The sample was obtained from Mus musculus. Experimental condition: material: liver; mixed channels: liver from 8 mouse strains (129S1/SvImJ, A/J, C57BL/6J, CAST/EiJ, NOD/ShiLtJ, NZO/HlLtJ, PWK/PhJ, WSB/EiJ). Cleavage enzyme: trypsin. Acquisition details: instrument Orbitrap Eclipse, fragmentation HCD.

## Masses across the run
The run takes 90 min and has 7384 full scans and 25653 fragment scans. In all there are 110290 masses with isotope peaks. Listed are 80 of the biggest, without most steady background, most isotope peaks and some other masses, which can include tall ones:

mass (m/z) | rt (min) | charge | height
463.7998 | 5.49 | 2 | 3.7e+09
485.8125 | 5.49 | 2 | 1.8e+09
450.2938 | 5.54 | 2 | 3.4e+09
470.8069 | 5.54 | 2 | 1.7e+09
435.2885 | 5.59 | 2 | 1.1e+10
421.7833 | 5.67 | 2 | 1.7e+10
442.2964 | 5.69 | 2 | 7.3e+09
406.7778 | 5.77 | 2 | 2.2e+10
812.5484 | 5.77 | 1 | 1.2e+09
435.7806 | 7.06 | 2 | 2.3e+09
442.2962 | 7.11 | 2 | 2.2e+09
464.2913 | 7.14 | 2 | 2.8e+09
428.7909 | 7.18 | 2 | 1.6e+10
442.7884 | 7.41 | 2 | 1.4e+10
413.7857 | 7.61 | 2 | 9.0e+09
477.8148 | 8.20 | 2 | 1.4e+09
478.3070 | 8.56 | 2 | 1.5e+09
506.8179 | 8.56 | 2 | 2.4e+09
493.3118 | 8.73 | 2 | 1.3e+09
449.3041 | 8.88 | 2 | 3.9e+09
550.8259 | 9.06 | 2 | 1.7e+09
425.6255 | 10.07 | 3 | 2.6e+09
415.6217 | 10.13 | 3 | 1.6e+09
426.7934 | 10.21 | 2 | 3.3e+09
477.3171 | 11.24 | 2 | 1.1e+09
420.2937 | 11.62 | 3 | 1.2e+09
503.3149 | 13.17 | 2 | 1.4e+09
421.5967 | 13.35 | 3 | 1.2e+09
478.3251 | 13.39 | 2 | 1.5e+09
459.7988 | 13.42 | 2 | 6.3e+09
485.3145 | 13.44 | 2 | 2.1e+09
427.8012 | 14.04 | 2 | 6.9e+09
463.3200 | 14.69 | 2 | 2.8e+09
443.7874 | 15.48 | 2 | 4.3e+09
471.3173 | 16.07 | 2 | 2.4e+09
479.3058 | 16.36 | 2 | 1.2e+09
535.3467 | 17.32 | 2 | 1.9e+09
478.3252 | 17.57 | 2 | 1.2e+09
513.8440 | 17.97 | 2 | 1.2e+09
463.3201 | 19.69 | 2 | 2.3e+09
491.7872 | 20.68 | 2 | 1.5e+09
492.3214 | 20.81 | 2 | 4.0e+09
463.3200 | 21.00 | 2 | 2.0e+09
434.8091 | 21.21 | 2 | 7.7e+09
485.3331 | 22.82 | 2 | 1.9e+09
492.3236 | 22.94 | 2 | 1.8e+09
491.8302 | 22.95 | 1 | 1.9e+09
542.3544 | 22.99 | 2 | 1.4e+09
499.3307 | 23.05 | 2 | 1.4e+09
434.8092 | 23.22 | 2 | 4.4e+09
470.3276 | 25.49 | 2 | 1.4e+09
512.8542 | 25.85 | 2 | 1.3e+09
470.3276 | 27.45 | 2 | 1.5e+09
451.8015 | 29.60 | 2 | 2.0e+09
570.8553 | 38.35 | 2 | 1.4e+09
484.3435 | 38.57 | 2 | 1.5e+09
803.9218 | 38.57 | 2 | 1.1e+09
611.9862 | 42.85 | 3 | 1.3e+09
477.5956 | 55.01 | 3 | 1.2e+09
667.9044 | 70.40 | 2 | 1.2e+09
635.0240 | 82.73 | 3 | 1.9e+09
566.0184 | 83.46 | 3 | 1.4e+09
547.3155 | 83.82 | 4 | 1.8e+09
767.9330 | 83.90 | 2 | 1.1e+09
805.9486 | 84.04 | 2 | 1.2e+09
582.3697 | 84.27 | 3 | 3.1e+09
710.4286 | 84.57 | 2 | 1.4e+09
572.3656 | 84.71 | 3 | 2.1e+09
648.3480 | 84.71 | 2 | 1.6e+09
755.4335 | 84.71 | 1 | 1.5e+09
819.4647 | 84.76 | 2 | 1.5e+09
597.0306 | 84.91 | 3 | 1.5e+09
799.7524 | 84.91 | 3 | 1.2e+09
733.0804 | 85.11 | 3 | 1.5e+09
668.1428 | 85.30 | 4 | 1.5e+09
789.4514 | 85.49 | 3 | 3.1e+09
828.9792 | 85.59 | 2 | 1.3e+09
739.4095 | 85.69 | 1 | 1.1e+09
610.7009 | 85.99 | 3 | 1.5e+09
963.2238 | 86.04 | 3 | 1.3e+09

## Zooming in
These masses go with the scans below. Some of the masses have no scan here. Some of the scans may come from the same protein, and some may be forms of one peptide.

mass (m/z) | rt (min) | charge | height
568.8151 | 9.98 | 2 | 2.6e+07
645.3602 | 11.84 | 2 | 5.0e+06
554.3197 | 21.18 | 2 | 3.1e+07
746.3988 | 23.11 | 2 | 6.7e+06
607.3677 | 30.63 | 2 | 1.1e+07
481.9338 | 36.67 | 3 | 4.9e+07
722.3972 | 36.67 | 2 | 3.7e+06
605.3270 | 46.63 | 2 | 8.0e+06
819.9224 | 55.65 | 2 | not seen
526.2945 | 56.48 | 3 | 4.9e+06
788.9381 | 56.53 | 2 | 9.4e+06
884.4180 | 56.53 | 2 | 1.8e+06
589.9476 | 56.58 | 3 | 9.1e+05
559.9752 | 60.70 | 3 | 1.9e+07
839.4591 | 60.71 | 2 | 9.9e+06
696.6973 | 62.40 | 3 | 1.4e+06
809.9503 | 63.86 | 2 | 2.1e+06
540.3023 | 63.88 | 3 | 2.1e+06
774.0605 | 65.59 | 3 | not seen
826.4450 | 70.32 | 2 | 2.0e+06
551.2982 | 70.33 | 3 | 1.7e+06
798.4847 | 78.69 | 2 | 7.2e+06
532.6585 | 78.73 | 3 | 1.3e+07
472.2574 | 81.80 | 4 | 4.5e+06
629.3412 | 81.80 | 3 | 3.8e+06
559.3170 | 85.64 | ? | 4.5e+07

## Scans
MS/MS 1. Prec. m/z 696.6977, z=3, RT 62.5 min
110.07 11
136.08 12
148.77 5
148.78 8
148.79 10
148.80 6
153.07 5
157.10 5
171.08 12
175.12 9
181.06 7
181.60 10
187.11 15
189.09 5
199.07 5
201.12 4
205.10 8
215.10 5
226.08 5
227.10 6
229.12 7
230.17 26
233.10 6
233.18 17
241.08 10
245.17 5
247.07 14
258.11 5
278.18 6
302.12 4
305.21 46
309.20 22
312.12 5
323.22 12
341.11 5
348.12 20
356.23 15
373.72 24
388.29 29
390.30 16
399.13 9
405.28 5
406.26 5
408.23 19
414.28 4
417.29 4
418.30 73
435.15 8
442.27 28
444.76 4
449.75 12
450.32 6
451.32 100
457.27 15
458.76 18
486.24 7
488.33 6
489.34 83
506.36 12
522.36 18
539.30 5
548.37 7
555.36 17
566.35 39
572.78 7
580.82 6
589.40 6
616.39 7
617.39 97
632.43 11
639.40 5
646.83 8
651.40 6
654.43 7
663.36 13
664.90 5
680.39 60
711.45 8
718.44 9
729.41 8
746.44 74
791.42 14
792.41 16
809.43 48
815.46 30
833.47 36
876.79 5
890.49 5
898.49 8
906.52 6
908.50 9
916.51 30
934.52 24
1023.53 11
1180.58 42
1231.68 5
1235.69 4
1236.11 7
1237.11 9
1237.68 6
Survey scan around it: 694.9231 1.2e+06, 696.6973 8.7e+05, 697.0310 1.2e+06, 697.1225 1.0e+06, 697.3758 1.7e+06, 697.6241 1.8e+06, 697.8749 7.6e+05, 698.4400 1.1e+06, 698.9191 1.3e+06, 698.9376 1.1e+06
Assignments:
451.32	y1
566.35	y2
680.39	y3
809.43	y4
908.50	y5
1023.53	y6
418.30	b1
489.34	b2
617.39	b3
746.44	b4
833.47	b5
934.52	b6
1180.58	b8
663.36	y3-17
791.42	y4-18
792.41	y4-17
890.49	y5-18
729.41	b4-17
815.46	b5-18
916.51	b6-18
390.30	a1
589.40	a3
718.44	a4
906.52	a6
171.08	int ST-18
187.11	int DV-28
189.09	int ST
201.12	int VE-28
205.10	int TM-28
215.10	int DV
229.12	int VE
233.10	int TM
247.07	int MD
258.11	int QE
348.12	int TMD
435.15	int STMD
305.21	intact tag
Match: (tmtpro)-LAQESTMDVENDK(tmtpro) - firm, 99%
From: Myosin-1 (Myh1, Q5SX40)

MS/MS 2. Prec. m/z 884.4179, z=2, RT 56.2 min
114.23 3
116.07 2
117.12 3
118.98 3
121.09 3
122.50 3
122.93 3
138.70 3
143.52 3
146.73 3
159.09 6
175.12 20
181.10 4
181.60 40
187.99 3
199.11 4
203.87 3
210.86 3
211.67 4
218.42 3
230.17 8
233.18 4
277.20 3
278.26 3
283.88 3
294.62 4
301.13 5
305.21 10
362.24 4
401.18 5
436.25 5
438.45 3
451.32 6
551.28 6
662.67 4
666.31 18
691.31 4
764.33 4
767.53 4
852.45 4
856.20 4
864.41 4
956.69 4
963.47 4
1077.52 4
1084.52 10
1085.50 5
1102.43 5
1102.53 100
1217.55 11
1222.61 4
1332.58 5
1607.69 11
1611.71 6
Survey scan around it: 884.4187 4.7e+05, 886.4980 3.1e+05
Assignments:
175.12	y1
691.31	y5
1102.53	y9
1217.55	y10
1332.58	y11
436.25	b1
551.28	b2
666.31	b3
864.41	b5
963.47	b6
1077.52	b7
401.18	y3-17
1084.52	y9-18
1085.50	y9-17
181.10	int PT-18
199.11	int PT
301.13	int NW
159.09	immonium W
305.21	intact tag
Match: (tmtpro)-MDDPTVNWSNER - firm, 99%
From: Eukaryotic peptide chain release factor GTP-binding subunit ERF3A (Gspt1, Q8R050)

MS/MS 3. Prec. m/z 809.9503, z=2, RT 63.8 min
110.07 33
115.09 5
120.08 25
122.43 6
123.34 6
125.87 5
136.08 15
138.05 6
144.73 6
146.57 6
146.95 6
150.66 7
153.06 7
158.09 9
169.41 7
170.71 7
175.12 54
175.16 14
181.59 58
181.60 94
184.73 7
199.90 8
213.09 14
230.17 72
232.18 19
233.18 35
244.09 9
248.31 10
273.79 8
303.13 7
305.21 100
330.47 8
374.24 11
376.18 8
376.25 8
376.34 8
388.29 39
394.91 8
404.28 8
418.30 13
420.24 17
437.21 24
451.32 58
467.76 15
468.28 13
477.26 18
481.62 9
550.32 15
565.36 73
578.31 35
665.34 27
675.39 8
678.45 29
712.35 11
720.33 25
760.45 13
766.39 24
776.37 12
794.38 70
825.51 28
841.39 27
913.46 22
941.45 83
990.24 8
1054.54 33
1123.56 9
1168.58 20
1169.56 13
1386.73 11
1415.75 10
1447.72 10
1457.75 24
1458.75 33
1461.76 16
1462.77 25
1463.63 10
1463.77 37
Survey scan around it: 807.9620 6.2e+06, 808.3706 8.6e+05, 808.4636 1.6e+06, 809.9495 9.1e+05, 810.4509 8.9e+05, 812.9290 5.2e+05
Assignments:
451.32	y1
565.36	y2
678.45	y3
825.51	y4
420.24	b1
477.26	b2
578.31	b3
665.34	b4
794.38	b5
941.45	b6
1054.54	b7
1168.58	b8
776.37	b5-18
550.32	a3
766.39	a5
913.46	a6
120.08	immonium F
305.21	intact tag
Match: (tmtpro)-S(fo)GTSEFLNK(tmtpro) - good, 90%
From: Endoplasmin (Hsp90b1, P08113)

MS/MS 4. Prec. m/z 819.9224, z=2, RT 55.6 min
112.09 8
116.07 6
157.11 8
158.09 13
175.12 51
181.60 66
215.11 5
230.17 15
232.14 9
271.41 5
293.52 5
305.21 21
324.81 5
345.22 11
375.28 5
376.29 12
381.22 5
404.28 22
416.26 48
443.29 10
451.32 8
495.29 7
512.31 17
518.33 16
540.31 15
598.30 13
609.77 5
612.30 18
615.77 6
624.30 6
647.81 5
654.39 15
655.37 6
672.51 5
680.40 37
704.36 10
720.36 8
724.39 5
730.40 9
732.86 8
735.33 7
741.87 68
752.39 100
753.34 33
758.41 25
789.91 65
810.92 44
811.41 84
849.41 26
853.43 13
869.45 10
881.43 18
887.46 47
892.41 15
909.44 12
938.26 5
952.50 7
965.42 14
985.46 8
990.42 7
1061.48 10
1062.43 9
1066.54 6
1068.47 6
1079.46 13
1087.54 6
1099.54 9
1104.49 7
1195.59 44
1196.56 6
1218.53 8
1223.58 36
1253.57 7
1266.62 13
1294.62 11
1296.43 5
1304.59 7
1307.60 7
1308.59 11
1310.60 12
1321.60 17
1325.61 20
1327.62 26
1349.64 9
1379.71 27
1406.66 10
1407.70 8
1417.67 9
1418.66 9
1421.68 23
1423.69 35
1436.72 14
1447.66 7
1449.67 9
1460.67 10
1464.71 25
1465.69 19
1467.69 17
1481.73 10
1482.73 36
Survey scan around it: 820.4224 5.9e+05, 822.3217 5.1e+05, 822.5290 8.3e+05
Assignments:
175.12	y1
232.14	y2
345.22	y3
416.26	y4
758.41	y8
887.46	y9
404.28	b1
518.33	b2
752.39	b4
881.43	b5
1223.58	b9
1294.62	b10
1407.70	b11
1464.71	b12
157.11	y1-18
158.09	y1-17
215.11	y2-17
869.45	y9-18
1104.49	y11-17
1218.53	y12-17
609.77	y12-17^2
376.29	a1
724.39	a4
853.43	a5
1195.59	a9
1266.62	a10
1379.71	a11
1436.72	a12
810.92	precursor-18^2
811.41	precursor-17^2
112.09	immonium R-17
305.21	intact tag
Match: (tmtpro)-VNPDEVGGEALGR and a sodium ion in place of a proton (+21.982 Da), position not fixed by the fragments - good, 90%
From: Hemoglobin subunit beta-2 (Hbb-b2, P02089) (or a close relative)

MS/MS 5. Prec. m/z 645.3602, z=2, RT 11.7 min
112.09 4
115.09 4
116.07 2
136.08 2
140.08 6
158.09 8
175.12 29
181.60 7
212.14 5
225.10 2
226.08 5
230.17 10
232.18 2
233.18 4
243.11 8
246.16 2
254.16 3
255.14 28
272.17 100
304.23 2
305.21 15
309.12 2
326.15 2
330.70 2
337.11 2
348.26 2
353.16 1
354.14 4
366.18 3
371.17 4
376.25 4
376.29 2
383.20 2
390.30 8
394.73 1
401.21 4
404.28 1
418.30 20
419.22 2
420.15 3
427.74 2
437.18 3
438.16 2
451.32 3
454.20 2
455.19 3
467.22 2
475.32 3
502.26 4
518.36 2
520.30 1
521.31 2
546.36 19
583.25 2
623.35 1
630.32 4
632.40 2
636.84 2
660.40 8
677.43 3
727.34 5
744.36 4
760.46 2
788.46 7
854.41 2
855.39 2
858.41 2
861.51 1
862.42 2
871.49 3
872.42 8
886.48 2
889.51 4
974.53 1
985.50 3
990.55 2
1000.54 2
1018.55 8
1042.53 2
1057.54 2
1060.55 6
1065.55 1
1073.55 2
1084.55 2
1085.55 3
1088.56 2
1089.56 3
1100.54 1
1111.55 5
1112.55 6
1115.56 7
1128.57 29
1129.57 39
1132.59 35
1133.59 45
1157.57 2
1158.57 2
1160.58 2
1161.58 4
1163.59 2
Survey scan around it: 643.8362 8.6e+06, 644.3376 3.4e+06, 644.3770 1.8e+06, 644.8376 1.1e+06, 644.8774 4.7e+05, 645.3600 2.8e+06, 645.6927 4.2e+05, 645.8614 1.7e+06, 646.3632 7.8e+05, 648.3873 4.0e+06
Assignments:
175.12	y1
272.17	y2
401.21	y3
502.26	y4
630.32	y5
744.36	y6
872.42	y7
418.30	b1
546.36	b2
660.40	b3
788.46	b4
889.51	b5
1018.55	b6
158.09	y1-17
254.16	y2-18
255.14	y2-17
383.20	y3-18
727.34	y6-17
854.41	y7-18
855.39	y7-17
871.49	b5-18
1000.54	b6-18
390.30	a1
518.36	a2
632.40	a3
760.46	a4
861.51	a5
990.55	a6
636.84	precursor-17^2
243.11	int QN
371.17	int QNQ
112.09	immonium R-17
305.21	intact tag
Match: (tmtpro)-LQNQTEPR - firm, 99%
From: Solute carrier family 25 member 45 (Slc25a45, Q8CFJ7)

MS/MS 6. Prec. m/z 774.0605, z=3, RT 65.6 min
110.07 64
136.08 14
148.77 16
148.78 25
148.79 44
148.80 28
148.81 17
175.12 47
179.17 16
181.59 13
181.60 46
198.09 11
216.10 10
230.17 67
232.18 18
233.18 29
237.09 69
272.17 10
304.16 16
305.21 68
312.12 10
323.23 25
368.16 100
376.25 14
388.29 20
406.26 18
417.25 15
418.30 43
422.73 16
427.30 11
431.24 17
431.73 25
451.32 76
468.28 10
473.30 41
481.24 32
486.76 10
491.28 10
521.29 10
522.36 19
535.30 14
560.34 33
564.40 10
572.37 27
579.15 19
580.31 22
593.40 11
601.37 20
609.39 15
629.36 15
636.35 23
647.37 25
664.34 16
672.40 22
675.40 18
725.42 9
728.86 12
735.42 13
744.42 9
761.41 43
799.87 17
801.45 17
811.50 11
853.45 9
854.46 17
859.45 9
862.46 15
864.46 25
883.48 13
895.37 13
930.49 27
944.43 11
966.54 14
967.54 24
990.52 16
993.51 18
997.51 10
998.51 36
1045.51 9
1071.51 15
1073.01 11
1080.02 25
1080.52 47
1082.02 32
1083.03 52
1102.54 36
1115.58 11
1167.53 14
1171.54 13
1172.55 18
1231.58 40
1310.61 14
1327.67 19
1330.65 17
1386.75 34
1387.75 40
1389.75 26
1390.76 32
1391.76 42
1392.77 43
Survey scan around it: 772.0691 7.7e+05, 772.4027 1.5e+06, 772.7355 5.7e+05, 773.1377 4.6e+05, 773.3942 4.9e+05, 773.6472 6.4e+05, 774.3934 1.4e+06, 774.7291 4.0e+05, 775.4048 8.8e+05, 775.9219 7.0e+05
Assignments:
175.12	y1
304.16	y2
417.25	y3
601.37	y5
672.40	y6
801.45	y7
930.49	y8
1045.51	y9
1102.54	y10
1231.58	y11
1330.65	y12
473.30	b2
560.34	b3
647.37	b4
761.41	b5
862.46	b6
990.52	b7
629.36	b4-18
305.21	intact tag
Match: (tmtpro)-PASSNTQVEGDEEAALLER - good, 90%

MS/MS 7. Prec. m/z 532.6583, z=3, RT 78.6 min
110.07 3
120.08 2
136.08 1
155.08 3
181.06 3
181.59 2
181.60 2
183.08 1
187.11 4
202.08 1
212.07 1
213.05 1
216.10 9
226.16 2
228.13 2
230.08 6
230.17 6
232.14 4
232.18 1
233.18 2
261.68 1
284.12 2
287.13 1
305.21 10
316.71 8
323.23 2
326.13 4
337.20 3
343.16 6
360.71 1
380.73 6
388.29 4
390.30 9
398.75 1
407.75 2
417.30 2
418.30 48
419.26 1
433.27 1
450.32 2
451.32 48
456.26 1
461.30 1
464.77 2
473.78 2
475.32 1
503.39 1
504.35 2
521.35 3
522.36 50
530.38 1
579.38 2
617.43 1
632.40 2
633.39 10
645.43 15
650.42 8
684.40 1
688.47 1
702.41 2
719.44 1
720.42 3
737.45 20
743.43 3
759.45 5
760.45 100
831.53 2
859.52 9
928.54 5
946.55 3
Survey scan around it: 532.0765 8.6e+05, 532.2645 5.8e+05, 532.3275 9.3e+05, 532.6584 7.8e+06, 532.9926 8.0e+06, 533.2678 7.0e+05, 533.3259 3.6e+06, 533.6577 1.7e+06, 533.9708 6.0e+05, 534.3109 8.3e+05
Assignments:
451.32	y1
226.16	y1^2
522.36	y2
261.68	y2^2
650.42	y3
737.45	y4
418.30	b1
645.43	b3
760.45	b4
859.52	b5
946.55	b6
504.35	y2-18
632.40	y3-18
633.39	y3-17
719.44	y4-18
720.42	y4-17
360.71	y4-17^2
743.43	b4-17
928.54	b6-18
390.30	a1
503.39	a2
617.43	a3
831.53	a5
187.11	int VS
202.08	int ND-28
216.10	int SQ
228.13	int LN
230.08	int ND
287.13	int SQA
343.16	int LND
305.21	intact tag
Match: (tmtpro)-ILNDVSQAK(tmtpro) - firm, 99%
From: Peroxisomal carnitine O-octanoyltransferase (Crot, Q9DC50)

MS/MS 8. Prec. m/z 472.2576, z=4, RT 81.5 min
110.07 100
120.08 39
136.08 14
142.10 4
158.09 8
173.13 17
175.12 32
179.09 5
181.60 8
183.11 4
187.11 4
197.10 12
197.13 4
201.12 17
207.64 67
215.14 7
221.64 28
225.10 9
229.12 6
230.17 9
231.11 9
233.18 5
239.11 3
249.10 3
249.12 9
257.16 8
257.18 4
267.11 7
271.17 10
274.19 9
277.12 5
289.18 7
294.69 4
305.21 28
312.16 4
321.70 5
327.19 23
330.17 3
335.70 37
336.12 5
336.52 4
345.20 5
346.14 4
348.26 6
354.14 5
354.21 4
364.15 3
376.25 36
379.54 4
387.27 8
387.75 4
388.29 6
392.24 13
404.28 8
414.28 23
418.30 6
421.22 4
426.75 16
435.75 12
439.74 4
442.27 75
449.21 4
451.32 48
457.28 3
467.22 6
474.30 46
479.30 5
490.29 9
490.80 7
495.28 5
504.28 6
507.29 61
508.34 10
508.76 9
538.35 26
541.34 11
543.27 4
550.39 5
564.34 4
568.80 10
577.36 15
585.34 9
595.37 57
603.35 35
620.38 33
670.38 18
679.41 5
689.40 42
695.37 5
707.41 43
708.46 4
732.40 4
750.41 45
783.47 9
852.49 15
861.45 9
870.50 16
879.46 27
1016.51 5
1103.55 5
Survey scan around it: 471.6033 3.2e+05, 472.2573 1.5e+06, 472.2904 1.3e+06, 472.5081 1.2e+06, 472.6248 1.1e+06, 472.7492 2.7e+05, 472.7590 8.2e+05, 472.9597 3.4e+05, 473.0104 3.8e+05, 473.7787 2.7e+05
Assignments:
175.12	y1
274.19	y2
387.27	y3
474.30	y4
603.35	y5
750.41	y6
879.46	y7
1016.51	y8
508.76	y8^2
1103.55	y9
442.27	b1
221.64	b1^2
541.34	b2
271.17	b2^2
670.38	b3
335.70	b3^2
783.47	b4
392.24	b4^2
870.50	b5
435.75	b5^2
504.28	b6^2
336.52	b6^3
568.80	b7^2
379.54	b7^3
158.09	y1-17
257.16	y2-17
457.28	y4-17
585.34	y5-18
732.40	y6-18
861.45	y7-18
543.27	y9-18^2
852.49	b5-18
426.75	b5-18^2
495.28	b6-18^2
414.28	a1
173.13	int LS-28
183.11	int LS-18
197.10	int SH-28
201.12	int LS
225.10	int SH
229.12	int VE
239.11	int HE-28
249.10	int HE-18
249.12	int EF-28
267.11	int HE
277.12	int EF
312.16	int ELS-18
330.17	int ELS
346.14	int FES-18
354.14	int SHE
364.15	int FES
467.22	int ELSH
110.07	immonium H
120.08	immonium F
305.21	intact tag
Match: (tmtpro)-HVELSHEFESLVR - firm, 99%
From: Aromatic-L-amino-acid decarboxylase (Ddc, O88533)

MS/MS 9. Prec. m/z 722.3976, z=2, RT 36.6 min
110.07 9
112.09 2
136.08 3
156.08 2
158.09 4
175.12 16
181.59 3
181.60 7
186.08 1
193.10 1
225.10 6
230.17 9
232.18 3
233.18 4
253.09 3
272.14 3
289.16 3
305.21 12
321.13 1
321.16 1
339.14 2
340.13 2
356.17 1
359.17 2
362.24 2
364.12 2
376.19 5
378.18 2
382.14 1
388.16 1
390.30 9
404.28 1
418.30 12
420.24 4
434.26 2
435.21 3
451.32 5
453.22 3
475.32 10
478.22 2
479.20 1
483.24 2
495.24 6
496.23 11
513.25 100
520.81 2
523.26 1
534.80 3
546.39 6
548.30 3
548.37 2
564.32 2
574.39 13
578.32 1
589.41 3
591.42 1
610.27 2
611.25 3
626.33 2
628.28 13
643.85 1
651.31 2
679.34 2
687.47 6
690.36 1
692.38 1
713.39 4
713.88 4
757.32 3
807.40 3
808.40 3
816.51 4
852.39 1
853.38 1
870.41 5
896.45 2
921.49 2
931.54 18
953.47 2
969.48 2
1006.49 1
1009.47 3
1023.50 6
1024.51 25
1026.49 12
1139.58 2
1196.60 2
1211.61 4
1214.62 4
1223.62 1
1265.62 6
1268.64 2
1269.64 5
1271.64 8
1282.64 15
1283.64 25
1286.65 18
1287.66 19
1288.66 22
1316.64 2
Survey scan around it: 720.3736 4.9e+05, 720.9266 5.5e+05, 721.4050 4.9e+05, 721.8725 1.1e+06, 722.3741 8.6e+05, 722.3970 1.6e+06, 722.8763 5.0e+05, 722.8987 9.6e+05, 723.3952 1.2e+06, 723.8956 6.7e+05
Assignments:
175.12	y1
289.16	y2
376.19	y3
513.25	y4
628.28	y5
757.32	y6
870.41	y7
969.48	y8
1026.49	y9
418.30	b1
475.32	b2
574.39	b3
687.47	b4
816.51	b5
931.54	b6
534.80	b7^2
578.32	b8^2
158.09	y1-17
272.14	y2-17
359.17	y3-17
495.24	y4-18
496.23	y4-17
610.27	y5-18
611.25	y5-17
852.39	y7-18
853.38	y7-17
1009.47	y9-17
626.33	b9-18^2
390.30	a1
546.39	a3
713.39	precursor-18^2
713.88	precursor-17^2
225.10	int HS
253.09	int DH
321.13	int HSN-18
339.14	int HSN
340.13	int DHS
364.12	int EDH-18
382.14	int EDH
110.07	immonium H
112.09	immonium R-17
305.21	intact tag
Match: (tmtpro)-LGVIEDHSNR - firm, 99%
From: Endoplasmin (Hsp90b1, P08113)
Probably co-isolated: (tmtpro)-DAGMQLQGYR, 2+, precursor 721.87. Ions: y4 523.26, b3 548.30, b4 679.34, b5 807.40, y9 1023.50

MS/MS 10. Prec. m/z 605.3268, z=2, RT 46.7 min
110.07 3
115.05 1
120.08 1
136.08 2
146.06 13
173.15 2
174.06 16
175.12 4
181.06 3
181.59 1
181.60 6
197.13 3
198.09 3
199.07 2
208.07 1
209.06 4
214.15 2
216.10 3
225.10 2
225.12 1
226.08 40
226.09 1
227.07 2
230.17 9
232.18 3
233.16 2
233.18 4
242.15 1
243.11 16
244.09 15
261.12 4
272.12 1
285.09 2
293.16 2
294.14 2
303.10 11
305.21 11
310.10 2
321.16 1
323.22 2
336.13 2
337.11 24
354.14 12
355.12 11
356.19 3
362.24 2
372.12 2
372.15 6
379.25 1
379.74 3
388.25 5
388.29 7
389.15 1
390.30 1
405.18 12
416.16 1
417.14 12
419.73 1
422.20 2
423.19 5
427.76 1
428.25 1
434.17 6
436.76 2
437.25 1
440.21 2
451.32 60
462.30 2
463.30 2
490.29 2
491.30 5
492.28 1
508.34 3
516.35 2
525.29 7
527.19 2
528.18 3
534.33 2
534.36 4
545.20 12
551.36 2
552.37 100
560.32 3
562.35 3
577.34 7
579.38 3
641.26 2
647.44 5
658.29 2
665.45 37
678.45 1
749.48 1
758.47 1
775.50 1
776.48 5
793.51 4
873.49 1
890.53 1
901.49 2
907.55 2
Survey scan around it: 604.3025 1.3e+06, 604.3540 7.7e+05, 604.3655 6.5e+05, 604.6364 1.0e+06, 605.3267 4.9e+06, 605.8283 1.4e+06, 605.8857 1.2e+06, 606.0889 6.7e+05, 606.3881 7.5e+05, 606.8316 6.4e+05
Assignments:
451.32	y1
552.37	y2
665.45	y3
793.51	y4
907.55	y5
174.06	b1
303.10	b2
417.14	b3
545.20	b4
658.29	b5
534.36	y2-18
647.44	y3-18
775.50	y4-18
776.48	y4-17
388.25	y4-18^2
890.53	y5-17
285.09	b2-18
527.19	b4-18
528.18	b4-17
641.26	b5-17
146.06	a1
389.15	a3
214.15	int QL-28
216.10	int EN-28
226.08	int EN-18
242.15	int QL
243.11	int NQ
244.09	int EN
354.14	int ENQ-18
356.19	int NQL
372.15	int ENQ
305.21	intact tag
Match: (ac)-MENQLTK(tmtpro) - firm, 99%
From: Peroxisomal carnitine O-octanoyltransferase (Crot, Q9DC50)

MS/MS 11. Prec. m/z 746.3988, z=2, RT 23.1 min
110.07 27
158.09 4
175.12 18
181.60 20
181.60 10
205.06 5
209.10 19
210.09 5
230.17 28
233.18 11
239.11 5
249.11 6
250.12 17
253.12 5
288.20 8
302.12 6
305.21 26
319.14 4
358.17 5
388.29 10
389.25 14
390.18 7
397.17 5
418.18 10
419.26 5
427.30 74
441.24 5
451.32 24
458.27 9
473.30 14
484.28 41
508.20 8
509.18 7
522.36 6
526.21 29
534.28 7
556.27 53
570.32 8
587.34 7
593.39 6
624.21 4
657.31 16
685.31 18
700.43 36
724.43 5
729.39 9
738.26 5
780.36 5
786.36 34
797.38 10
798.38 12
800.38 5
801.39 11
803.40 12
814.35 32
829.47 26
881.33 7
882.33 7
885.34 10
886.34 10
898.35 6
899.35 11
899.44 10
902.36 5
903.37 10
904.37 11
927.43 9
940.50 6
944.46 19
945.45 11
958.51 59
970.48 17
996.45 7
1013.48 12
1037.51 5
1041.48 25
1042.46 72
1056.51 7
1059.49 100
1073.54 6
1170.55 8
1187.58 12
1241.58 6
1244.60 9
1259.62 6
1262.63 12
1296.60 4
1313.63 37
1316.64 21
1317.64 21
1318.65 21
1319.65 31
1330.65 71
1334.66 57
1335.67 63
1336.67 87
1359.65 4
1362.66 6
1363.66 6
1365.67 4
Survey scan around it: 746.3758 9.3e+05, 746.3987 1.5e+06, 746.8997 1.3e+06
Assignments:
451.32	y1
958.51	y5
1073.54	y6
419.26	b1
534.28	b2
685.31	b3
814.35	b4
927.43	b5
1041.48	b6
940.50	y5-18
1056.51	y6-17
657.31	a3
786.36	a4
899.44	a5
1013.48	a6
305.21	intact tag
Match: (tmtpro)-NDEELNK(tmtpro) and a sodium ion in place of a proton (+21.982 Da), position not fixed by the fragments - tentative, 40%
From: Histone H2A.J (H2aj, Q8R1M2) (or a close relative), if the peptide is right

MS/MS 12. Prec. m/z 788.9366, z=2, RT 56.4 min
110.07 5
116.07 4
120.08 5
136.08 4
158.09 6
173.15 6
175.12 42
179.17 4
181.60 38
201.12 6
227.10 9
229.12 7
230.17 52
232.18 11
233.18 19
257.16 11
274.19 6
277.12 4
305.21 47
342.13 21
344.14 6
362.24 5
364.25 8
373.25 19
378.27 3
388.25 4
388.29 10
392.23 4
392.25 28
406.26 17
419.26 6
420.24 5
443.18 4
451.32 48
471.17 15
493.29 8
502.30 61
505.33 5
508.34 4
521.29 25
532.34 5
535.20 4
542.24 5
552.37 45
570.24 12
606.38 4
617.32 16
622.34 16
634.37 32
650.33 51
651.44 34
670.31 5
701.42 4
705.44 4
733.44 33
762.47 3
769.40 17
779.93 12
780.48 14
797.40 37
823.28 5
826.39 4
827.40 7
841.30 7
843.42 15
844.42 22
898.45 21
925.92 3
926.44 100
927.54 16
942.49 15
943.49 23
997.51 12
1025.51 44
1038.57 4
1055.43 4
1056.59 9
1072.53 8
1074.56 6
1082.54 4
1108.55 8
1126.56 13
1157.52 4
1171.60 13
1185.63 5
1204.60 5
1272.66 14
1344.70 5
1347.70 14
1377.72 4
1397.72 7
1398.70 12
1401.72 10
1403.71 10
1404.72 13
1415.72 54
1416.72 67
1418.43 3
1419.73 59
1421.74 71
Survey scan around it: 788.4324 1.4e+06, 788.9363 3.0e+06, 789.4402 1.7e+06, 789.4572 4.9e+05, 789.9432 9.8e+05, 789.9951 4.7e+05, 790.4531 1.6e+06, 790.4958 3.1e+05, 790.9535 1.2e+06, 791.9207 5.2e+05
Assignments:
451.32	y1
552.37	y2
651.44	y3
780.48	y4
927.54	y5
1056.59	y6
1185.63	y7
392.25	b1
521.29	b2
650.33	b3
797.40	b4
926.44	b5
1025.51	b6
1126.56	b7
762.47	y4-18
1038.57	y6-18
1108.55	b7-18
364.25	a1
493.29	a2
622.34	a3
769.40	a4
898.45	a5
997.51	a6
779.93	precursor-18^2
535.20	int EEFE
120.08	immonium F
305.21	intact tag
Match: (tmtpro)-SEEFEVTK(tmtpro) - firm, 99%
From: Myeloid-derived growth factor (Mydgf, Q9CPT4)
Probably co-isolated: (tmtpro)-TVEVPEDEVVR, 2+, precursor 788.43. Ions: y1 175.12, y2 274.19, y3 373.25, y4 502.30, b2 505.33, y5 617.32, b3 634.37, b4 733.44, y7 843.42, y8 942.49, b7 1074.56

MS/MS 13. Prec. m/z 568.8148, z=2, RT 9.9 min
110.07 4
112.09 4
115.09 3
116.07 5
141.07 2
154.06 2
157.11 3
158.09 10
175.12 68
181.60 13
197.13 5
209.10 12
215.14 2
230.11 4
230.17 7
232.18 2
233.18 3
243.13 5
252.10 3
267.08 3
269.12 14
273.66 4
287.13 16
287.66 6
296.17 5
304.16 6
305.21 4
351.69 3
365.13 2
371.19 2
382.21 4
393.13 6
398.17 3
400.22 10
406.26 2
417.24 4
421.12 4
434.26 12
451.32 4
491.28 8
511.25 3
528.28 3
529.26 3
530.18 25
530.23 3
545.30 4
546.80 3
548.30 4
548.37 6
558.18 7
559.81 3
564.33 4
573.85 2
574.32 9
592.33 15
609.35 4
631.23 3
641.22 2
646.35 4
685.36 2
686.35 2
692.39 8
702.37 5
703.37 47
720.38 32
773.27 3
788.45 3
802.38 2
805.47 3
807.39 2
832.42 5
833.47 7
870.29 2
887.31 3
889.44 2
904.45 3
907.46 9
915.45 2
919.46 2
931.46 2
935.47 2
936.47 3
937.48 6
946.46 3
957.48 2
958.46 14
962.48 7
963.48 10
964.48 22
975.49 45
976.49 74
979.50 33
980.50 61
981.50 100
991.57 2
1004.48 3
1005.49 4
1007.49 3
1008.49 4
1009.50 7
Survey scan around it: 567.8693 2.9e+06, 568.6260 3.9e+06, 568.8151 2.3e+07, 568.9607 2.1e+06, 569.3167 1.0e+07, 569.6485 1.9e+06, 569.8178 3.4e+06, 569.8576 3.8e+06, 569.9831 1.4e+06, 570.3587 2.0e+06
Assignments:
175.12	y1
304.16	y2
417.24	y3
545.30	y4
646.35	y5
703.37	y6
434.26	b1
491.28	b2
592.33	b3
720.38	b4
833.47	b5
157.11	y1-18
158.09	y1-17
287.13	y2-17
400.22	y3-17
528.28	y4-17
685.36	y6-18
686.35	y6-17
574.32	b3-18
702.37	b4-18
406.26	a1
564.33	a3
692.39	a4
805.47	a5
559.81	precursor-18^2
371.19	int QLE
112.09	immonium R-17
305.21	intact tag
Match: (tmtpro)-EGTQLER - firm, 99%
From: Peroxisomal carnitine O-octanoyltransferase (Crot, Q9DC50)

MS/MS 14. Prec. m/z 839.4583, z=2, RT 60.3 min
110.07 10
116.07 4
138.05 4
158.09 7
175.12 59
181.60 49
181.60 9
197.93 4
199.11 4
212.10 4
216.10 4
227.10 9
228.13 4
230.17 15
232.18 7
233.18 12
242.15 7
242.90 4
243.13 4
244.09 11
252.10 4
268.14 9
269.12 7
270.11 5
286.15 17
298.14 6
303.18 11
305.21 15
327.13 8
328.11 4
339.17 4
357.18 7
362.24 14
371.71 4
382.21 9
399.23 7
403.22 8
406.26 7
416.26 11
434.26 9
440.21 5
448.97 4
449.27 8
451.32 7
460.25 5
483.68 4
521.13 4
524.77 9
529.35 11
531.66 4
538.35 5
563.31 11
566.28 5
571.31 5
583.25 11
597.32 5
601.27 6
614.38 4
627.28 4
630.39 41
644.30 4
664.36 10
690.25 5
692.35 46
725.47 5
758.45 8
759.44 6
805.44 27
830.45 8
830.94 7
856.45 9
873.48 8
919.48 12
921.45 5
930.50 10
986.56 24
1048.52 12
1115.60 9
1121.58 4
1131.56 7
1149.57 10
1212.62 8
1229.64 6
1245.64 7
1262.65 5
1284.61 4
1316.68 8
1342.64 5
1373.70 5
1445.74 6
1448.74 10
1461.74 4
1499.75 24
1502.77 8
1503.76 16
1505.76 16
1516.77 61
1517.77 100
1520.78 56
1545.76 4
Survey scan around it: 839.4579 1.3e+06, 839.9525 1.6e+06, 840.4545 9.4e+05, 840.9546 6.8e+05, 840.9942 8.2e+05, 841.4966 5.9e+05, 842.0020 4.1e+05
Assignments:
175.12	y1
303.18	y2
416.26	y3
529.35	y4
630.39	y5
759.44	y6
873.48	y7
986.56	y8
1115.60	y9
1229.64	y10
1316.68	y11
362.24	b1
449.27	b2
563.31	b3
692.35	b4
805.44	b5
919.48	b6
1048.52	b7
1149.57	b8
1262.65	b9
158.09	y1-17
286.15	y2-17
399.23	y3-17
371.71	y6-17^2
856.45	y7-17
1212.62	y10-17
1131.56	b8-18
664.36	a4
1121.58	a8
830.45	precursor-18^2
830.94	precursor-17^2
339.17	int NEL-18
357.18	int NEL
305.21	intact tag
Match: (tmtpro)-GSNELNETLLQR - firm, 99%
From: Aromatic-L-amino-acid decarboxylase (Ddc, O88533)

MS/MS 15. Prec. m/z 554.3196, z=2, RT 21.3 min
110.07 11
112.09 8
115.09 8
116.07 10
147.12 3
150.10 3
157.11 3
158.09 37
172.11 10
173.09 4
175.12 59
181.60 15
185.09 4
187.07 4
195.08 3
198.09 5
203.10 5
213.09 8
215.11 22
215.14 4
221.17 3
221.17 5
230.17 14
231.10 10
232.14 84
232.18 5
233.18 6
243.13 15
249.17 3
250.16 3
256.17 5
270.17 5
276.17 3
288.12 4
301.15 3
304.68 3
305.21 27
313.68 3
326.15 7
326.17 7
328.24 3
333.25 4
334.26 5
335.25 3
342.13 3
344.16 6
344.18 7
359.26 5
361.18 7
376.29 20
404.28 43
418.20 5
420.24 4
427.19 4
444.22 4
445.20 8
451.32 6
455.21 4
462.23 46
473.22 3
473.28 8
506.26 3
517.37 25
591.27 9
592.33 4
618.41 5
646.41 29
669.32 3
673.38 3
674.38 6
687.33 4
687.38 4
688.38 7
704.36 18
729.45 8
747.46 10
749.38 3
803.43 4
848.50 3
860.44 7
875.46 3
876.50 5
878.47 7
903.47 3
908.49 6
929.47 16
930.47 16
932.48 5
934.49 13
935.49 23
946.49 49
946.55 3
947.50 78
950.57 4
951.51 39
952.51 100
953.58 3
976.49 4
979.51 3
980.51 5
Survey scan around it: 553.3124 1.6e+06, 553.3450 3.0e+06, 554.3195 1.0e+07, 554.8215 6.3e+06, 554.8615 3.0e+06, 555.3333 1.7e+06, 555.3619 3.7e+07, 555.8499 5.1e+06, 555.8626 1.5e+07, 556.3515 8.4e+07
Assignments:
175.12	y1
232.14	y2
361.18	y3
462.23	y4
591.27	y5
704.36	y6
404.28	b1
517.37	b2
646.41	b3
747.46	b4
876.50	b5
157.11	y1-18
158.09	y1-17
215.11	y2-17
344.16	y3-17
444.22	y4-18
445.20	y4-17
687.33	y6-17
729.45	b4-18
376.29	a1
618.41	a3
848.50	a5
288.12	int TEG
326.17	int LET-18
344.18	int LET
473.22	int LETE
112.09	immonium R-17
305.21	intact tag
Match: (tmtpro)-VLETEGR - firm, 99%
From: Peroxisomal carnitine O-octanoyltransferase (Crot, Q9DC50)

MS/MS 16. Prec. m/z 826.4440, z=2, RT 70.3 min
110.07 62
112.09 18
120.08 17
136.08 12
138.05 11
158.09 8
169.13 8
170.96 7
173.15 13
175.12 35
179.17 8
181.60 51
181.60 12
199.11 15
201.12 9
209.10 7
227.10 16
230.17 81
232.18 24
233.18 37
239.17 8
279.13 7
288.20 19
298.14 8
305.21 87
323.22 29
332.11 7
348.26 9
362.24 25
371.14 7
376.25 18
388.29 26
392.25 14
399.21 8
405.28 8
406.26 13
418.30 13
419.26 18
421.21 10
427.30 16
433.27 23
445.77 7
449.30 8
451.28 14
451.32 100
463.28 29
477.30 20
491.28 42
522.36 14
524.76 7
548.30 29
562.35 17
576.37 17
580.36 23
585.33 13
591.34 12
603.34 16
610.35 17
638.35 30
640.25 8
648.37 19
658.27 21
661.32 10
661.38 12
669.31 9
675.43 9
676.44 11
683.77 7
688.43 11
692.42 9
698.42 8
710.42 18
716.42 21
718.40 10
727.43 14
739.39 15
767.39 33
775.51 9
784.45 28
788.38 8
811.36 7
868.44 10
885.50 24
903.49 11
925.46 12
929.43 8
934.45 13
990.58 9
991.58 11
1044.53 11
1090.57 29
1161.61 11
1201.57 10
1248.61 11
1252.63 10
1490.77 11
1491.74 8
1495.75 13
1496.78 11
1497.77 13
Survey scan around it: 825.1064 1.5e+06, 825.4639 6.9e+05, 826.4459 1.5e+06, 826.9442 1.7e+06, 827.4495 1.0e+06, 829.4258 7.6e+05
Assignments:
451.32	y1
580.36	y2
727.43	y3
784.45	y4
885.50	y5
1161.61	y7
362.24	b1
491.28	b2
638.35	b3
767.39	b4
868.44	b5
925.46	b6
1201.57	b8
562.35	y2-18
463.28	a2
610.35	a3
739.39	a4
120.08	immonium F
305.21	intact tag
Match: (tmtpro)-GEFETGFEK(tmtpro) - firm, 99%
From: Eukaryotic peptide chain release factor GTP-binding subunit ERF3A (Gspt1, Q8R050) (or a close relative)

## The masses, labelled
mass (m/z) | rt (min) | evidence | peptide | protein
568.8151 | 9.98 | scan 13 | (tmtpro)-EGTQLER | Crot
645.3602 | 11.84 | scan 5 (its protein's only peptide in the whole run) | (tmtpro)-LQNQTEPR | Slc25a45 (rests on one peptide)
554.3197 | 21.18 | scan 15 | (tmtpro)-VLETEGR | Crot
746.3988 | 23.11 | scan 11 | (tmtpro)-NDEELNK(tmtpro) with a sodium ion in place of a proton (+21.982 Da) (unlocalised) (only a guess) | H2aj (or a close relative), if the peptide is right
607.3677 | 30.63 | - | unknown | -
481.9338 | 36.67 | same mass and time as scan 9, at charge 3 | (tmtpro)-LGVIEDHSNR | Hsp90b1
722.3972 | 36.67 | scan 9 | (tmtpro)-LGVIEDHSNR | Hsp90b1
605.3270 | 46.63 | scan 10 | (ac)-MENQLTK(tmtpro) | Crot
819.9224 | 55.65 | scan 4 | (tmtpro)-VNPDEVGGEALGR and a sodium ion in place of a proton (+21.982 Da), position not fixed by the fragments | Hbb-b2 (or a close relative)
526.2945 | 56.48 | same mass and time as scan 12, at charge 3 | (tmtpro)-SEEFEVTK(tmtpro) | Mydgf
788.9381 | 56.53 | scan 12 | (tmtpro)-SEEFEVTK(tmtpro) | Mydgf
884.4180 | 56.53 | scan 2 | (tmtpro)-MDDPTVNWSNER | Gspt1
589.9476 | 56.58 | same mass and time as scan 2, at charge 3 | (tmtpro)-MDDPTVNWSNER | Gspt1
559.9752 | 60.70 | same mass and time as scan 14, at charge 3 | (tmtpro)-GSNELNETLLQR | Ddc
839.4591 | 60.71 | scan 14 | (tmtpro)-GSNELNETLLQR | Ddc
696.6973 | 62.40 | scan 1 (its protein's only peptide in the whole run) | (tmtpro)-LAQESTMDVENDK(tmtpro) | Myh1 (rests on one peptide)
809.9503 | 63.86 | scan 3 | (tmtpro)-S(fo)GTSEFLNK(tmtpro) | Hsp90b1
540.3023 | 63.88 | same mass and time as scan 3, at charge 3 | (tmtpro)-S(fo)GTSEFLNK(tmtpro) | Hsp90b1
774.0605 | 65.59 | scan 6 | (tmtpro)-PASSNTQVEGDEEAALLER | -
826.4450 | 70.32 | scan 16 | (tmtpro)-GEFETGFEK(tmtpro) | Gspt1 (or a close relative)
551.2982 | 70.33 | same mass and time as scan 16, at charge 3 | (tmtpro)-GEFETGFEK(tmtpro) | Gspt1 (or a close relative)
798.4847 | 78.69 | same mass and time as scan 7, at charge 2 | (tmtpro)-ILNDVSQAK(tmtpro) | Crot
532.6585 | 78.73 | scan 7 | (tmtpro)-ILNDVSQAK(tmtpro) | Crot
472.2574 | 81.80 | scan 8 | (tmtpro)-HVELSHEFESLVR | Ddc
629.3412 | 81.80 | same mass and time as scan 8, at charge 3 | (tmtpro)-HVELSHEFESLVR | Ddc
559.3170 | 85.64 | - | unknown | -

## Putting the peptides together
- Scans 2 and 16: 2 peptides of Eukaryotic peptide chain release factor GTP-binding subunit ERF3A (Gspt1, Q8R050). These scans cover residues 325-333 and 359-370 of its 636 residues. 1 of the peptides could also come from a close relative.
- Scans 3 and 9: 2 peptides of Endoplasmin (Hsp90b1, P08113). These scans cover residues 169-177 and 494-503 of its 802 residues.
- Scans 7, 10, 13 and 15: 4 peptides of Peroxisomal carnitine O-octanoyltransferase (Crot, Q9DC50). These scans cover residues 1-7, 118-124, 346-352 and 376-384 of its 612 residues.
- Scans 8 and 14: 2 peptides of Aromatic-L-amino-acid decarboxylase (Ddc, O88533). These scans cover residues 381-393 and 415-426 of its 480 residues.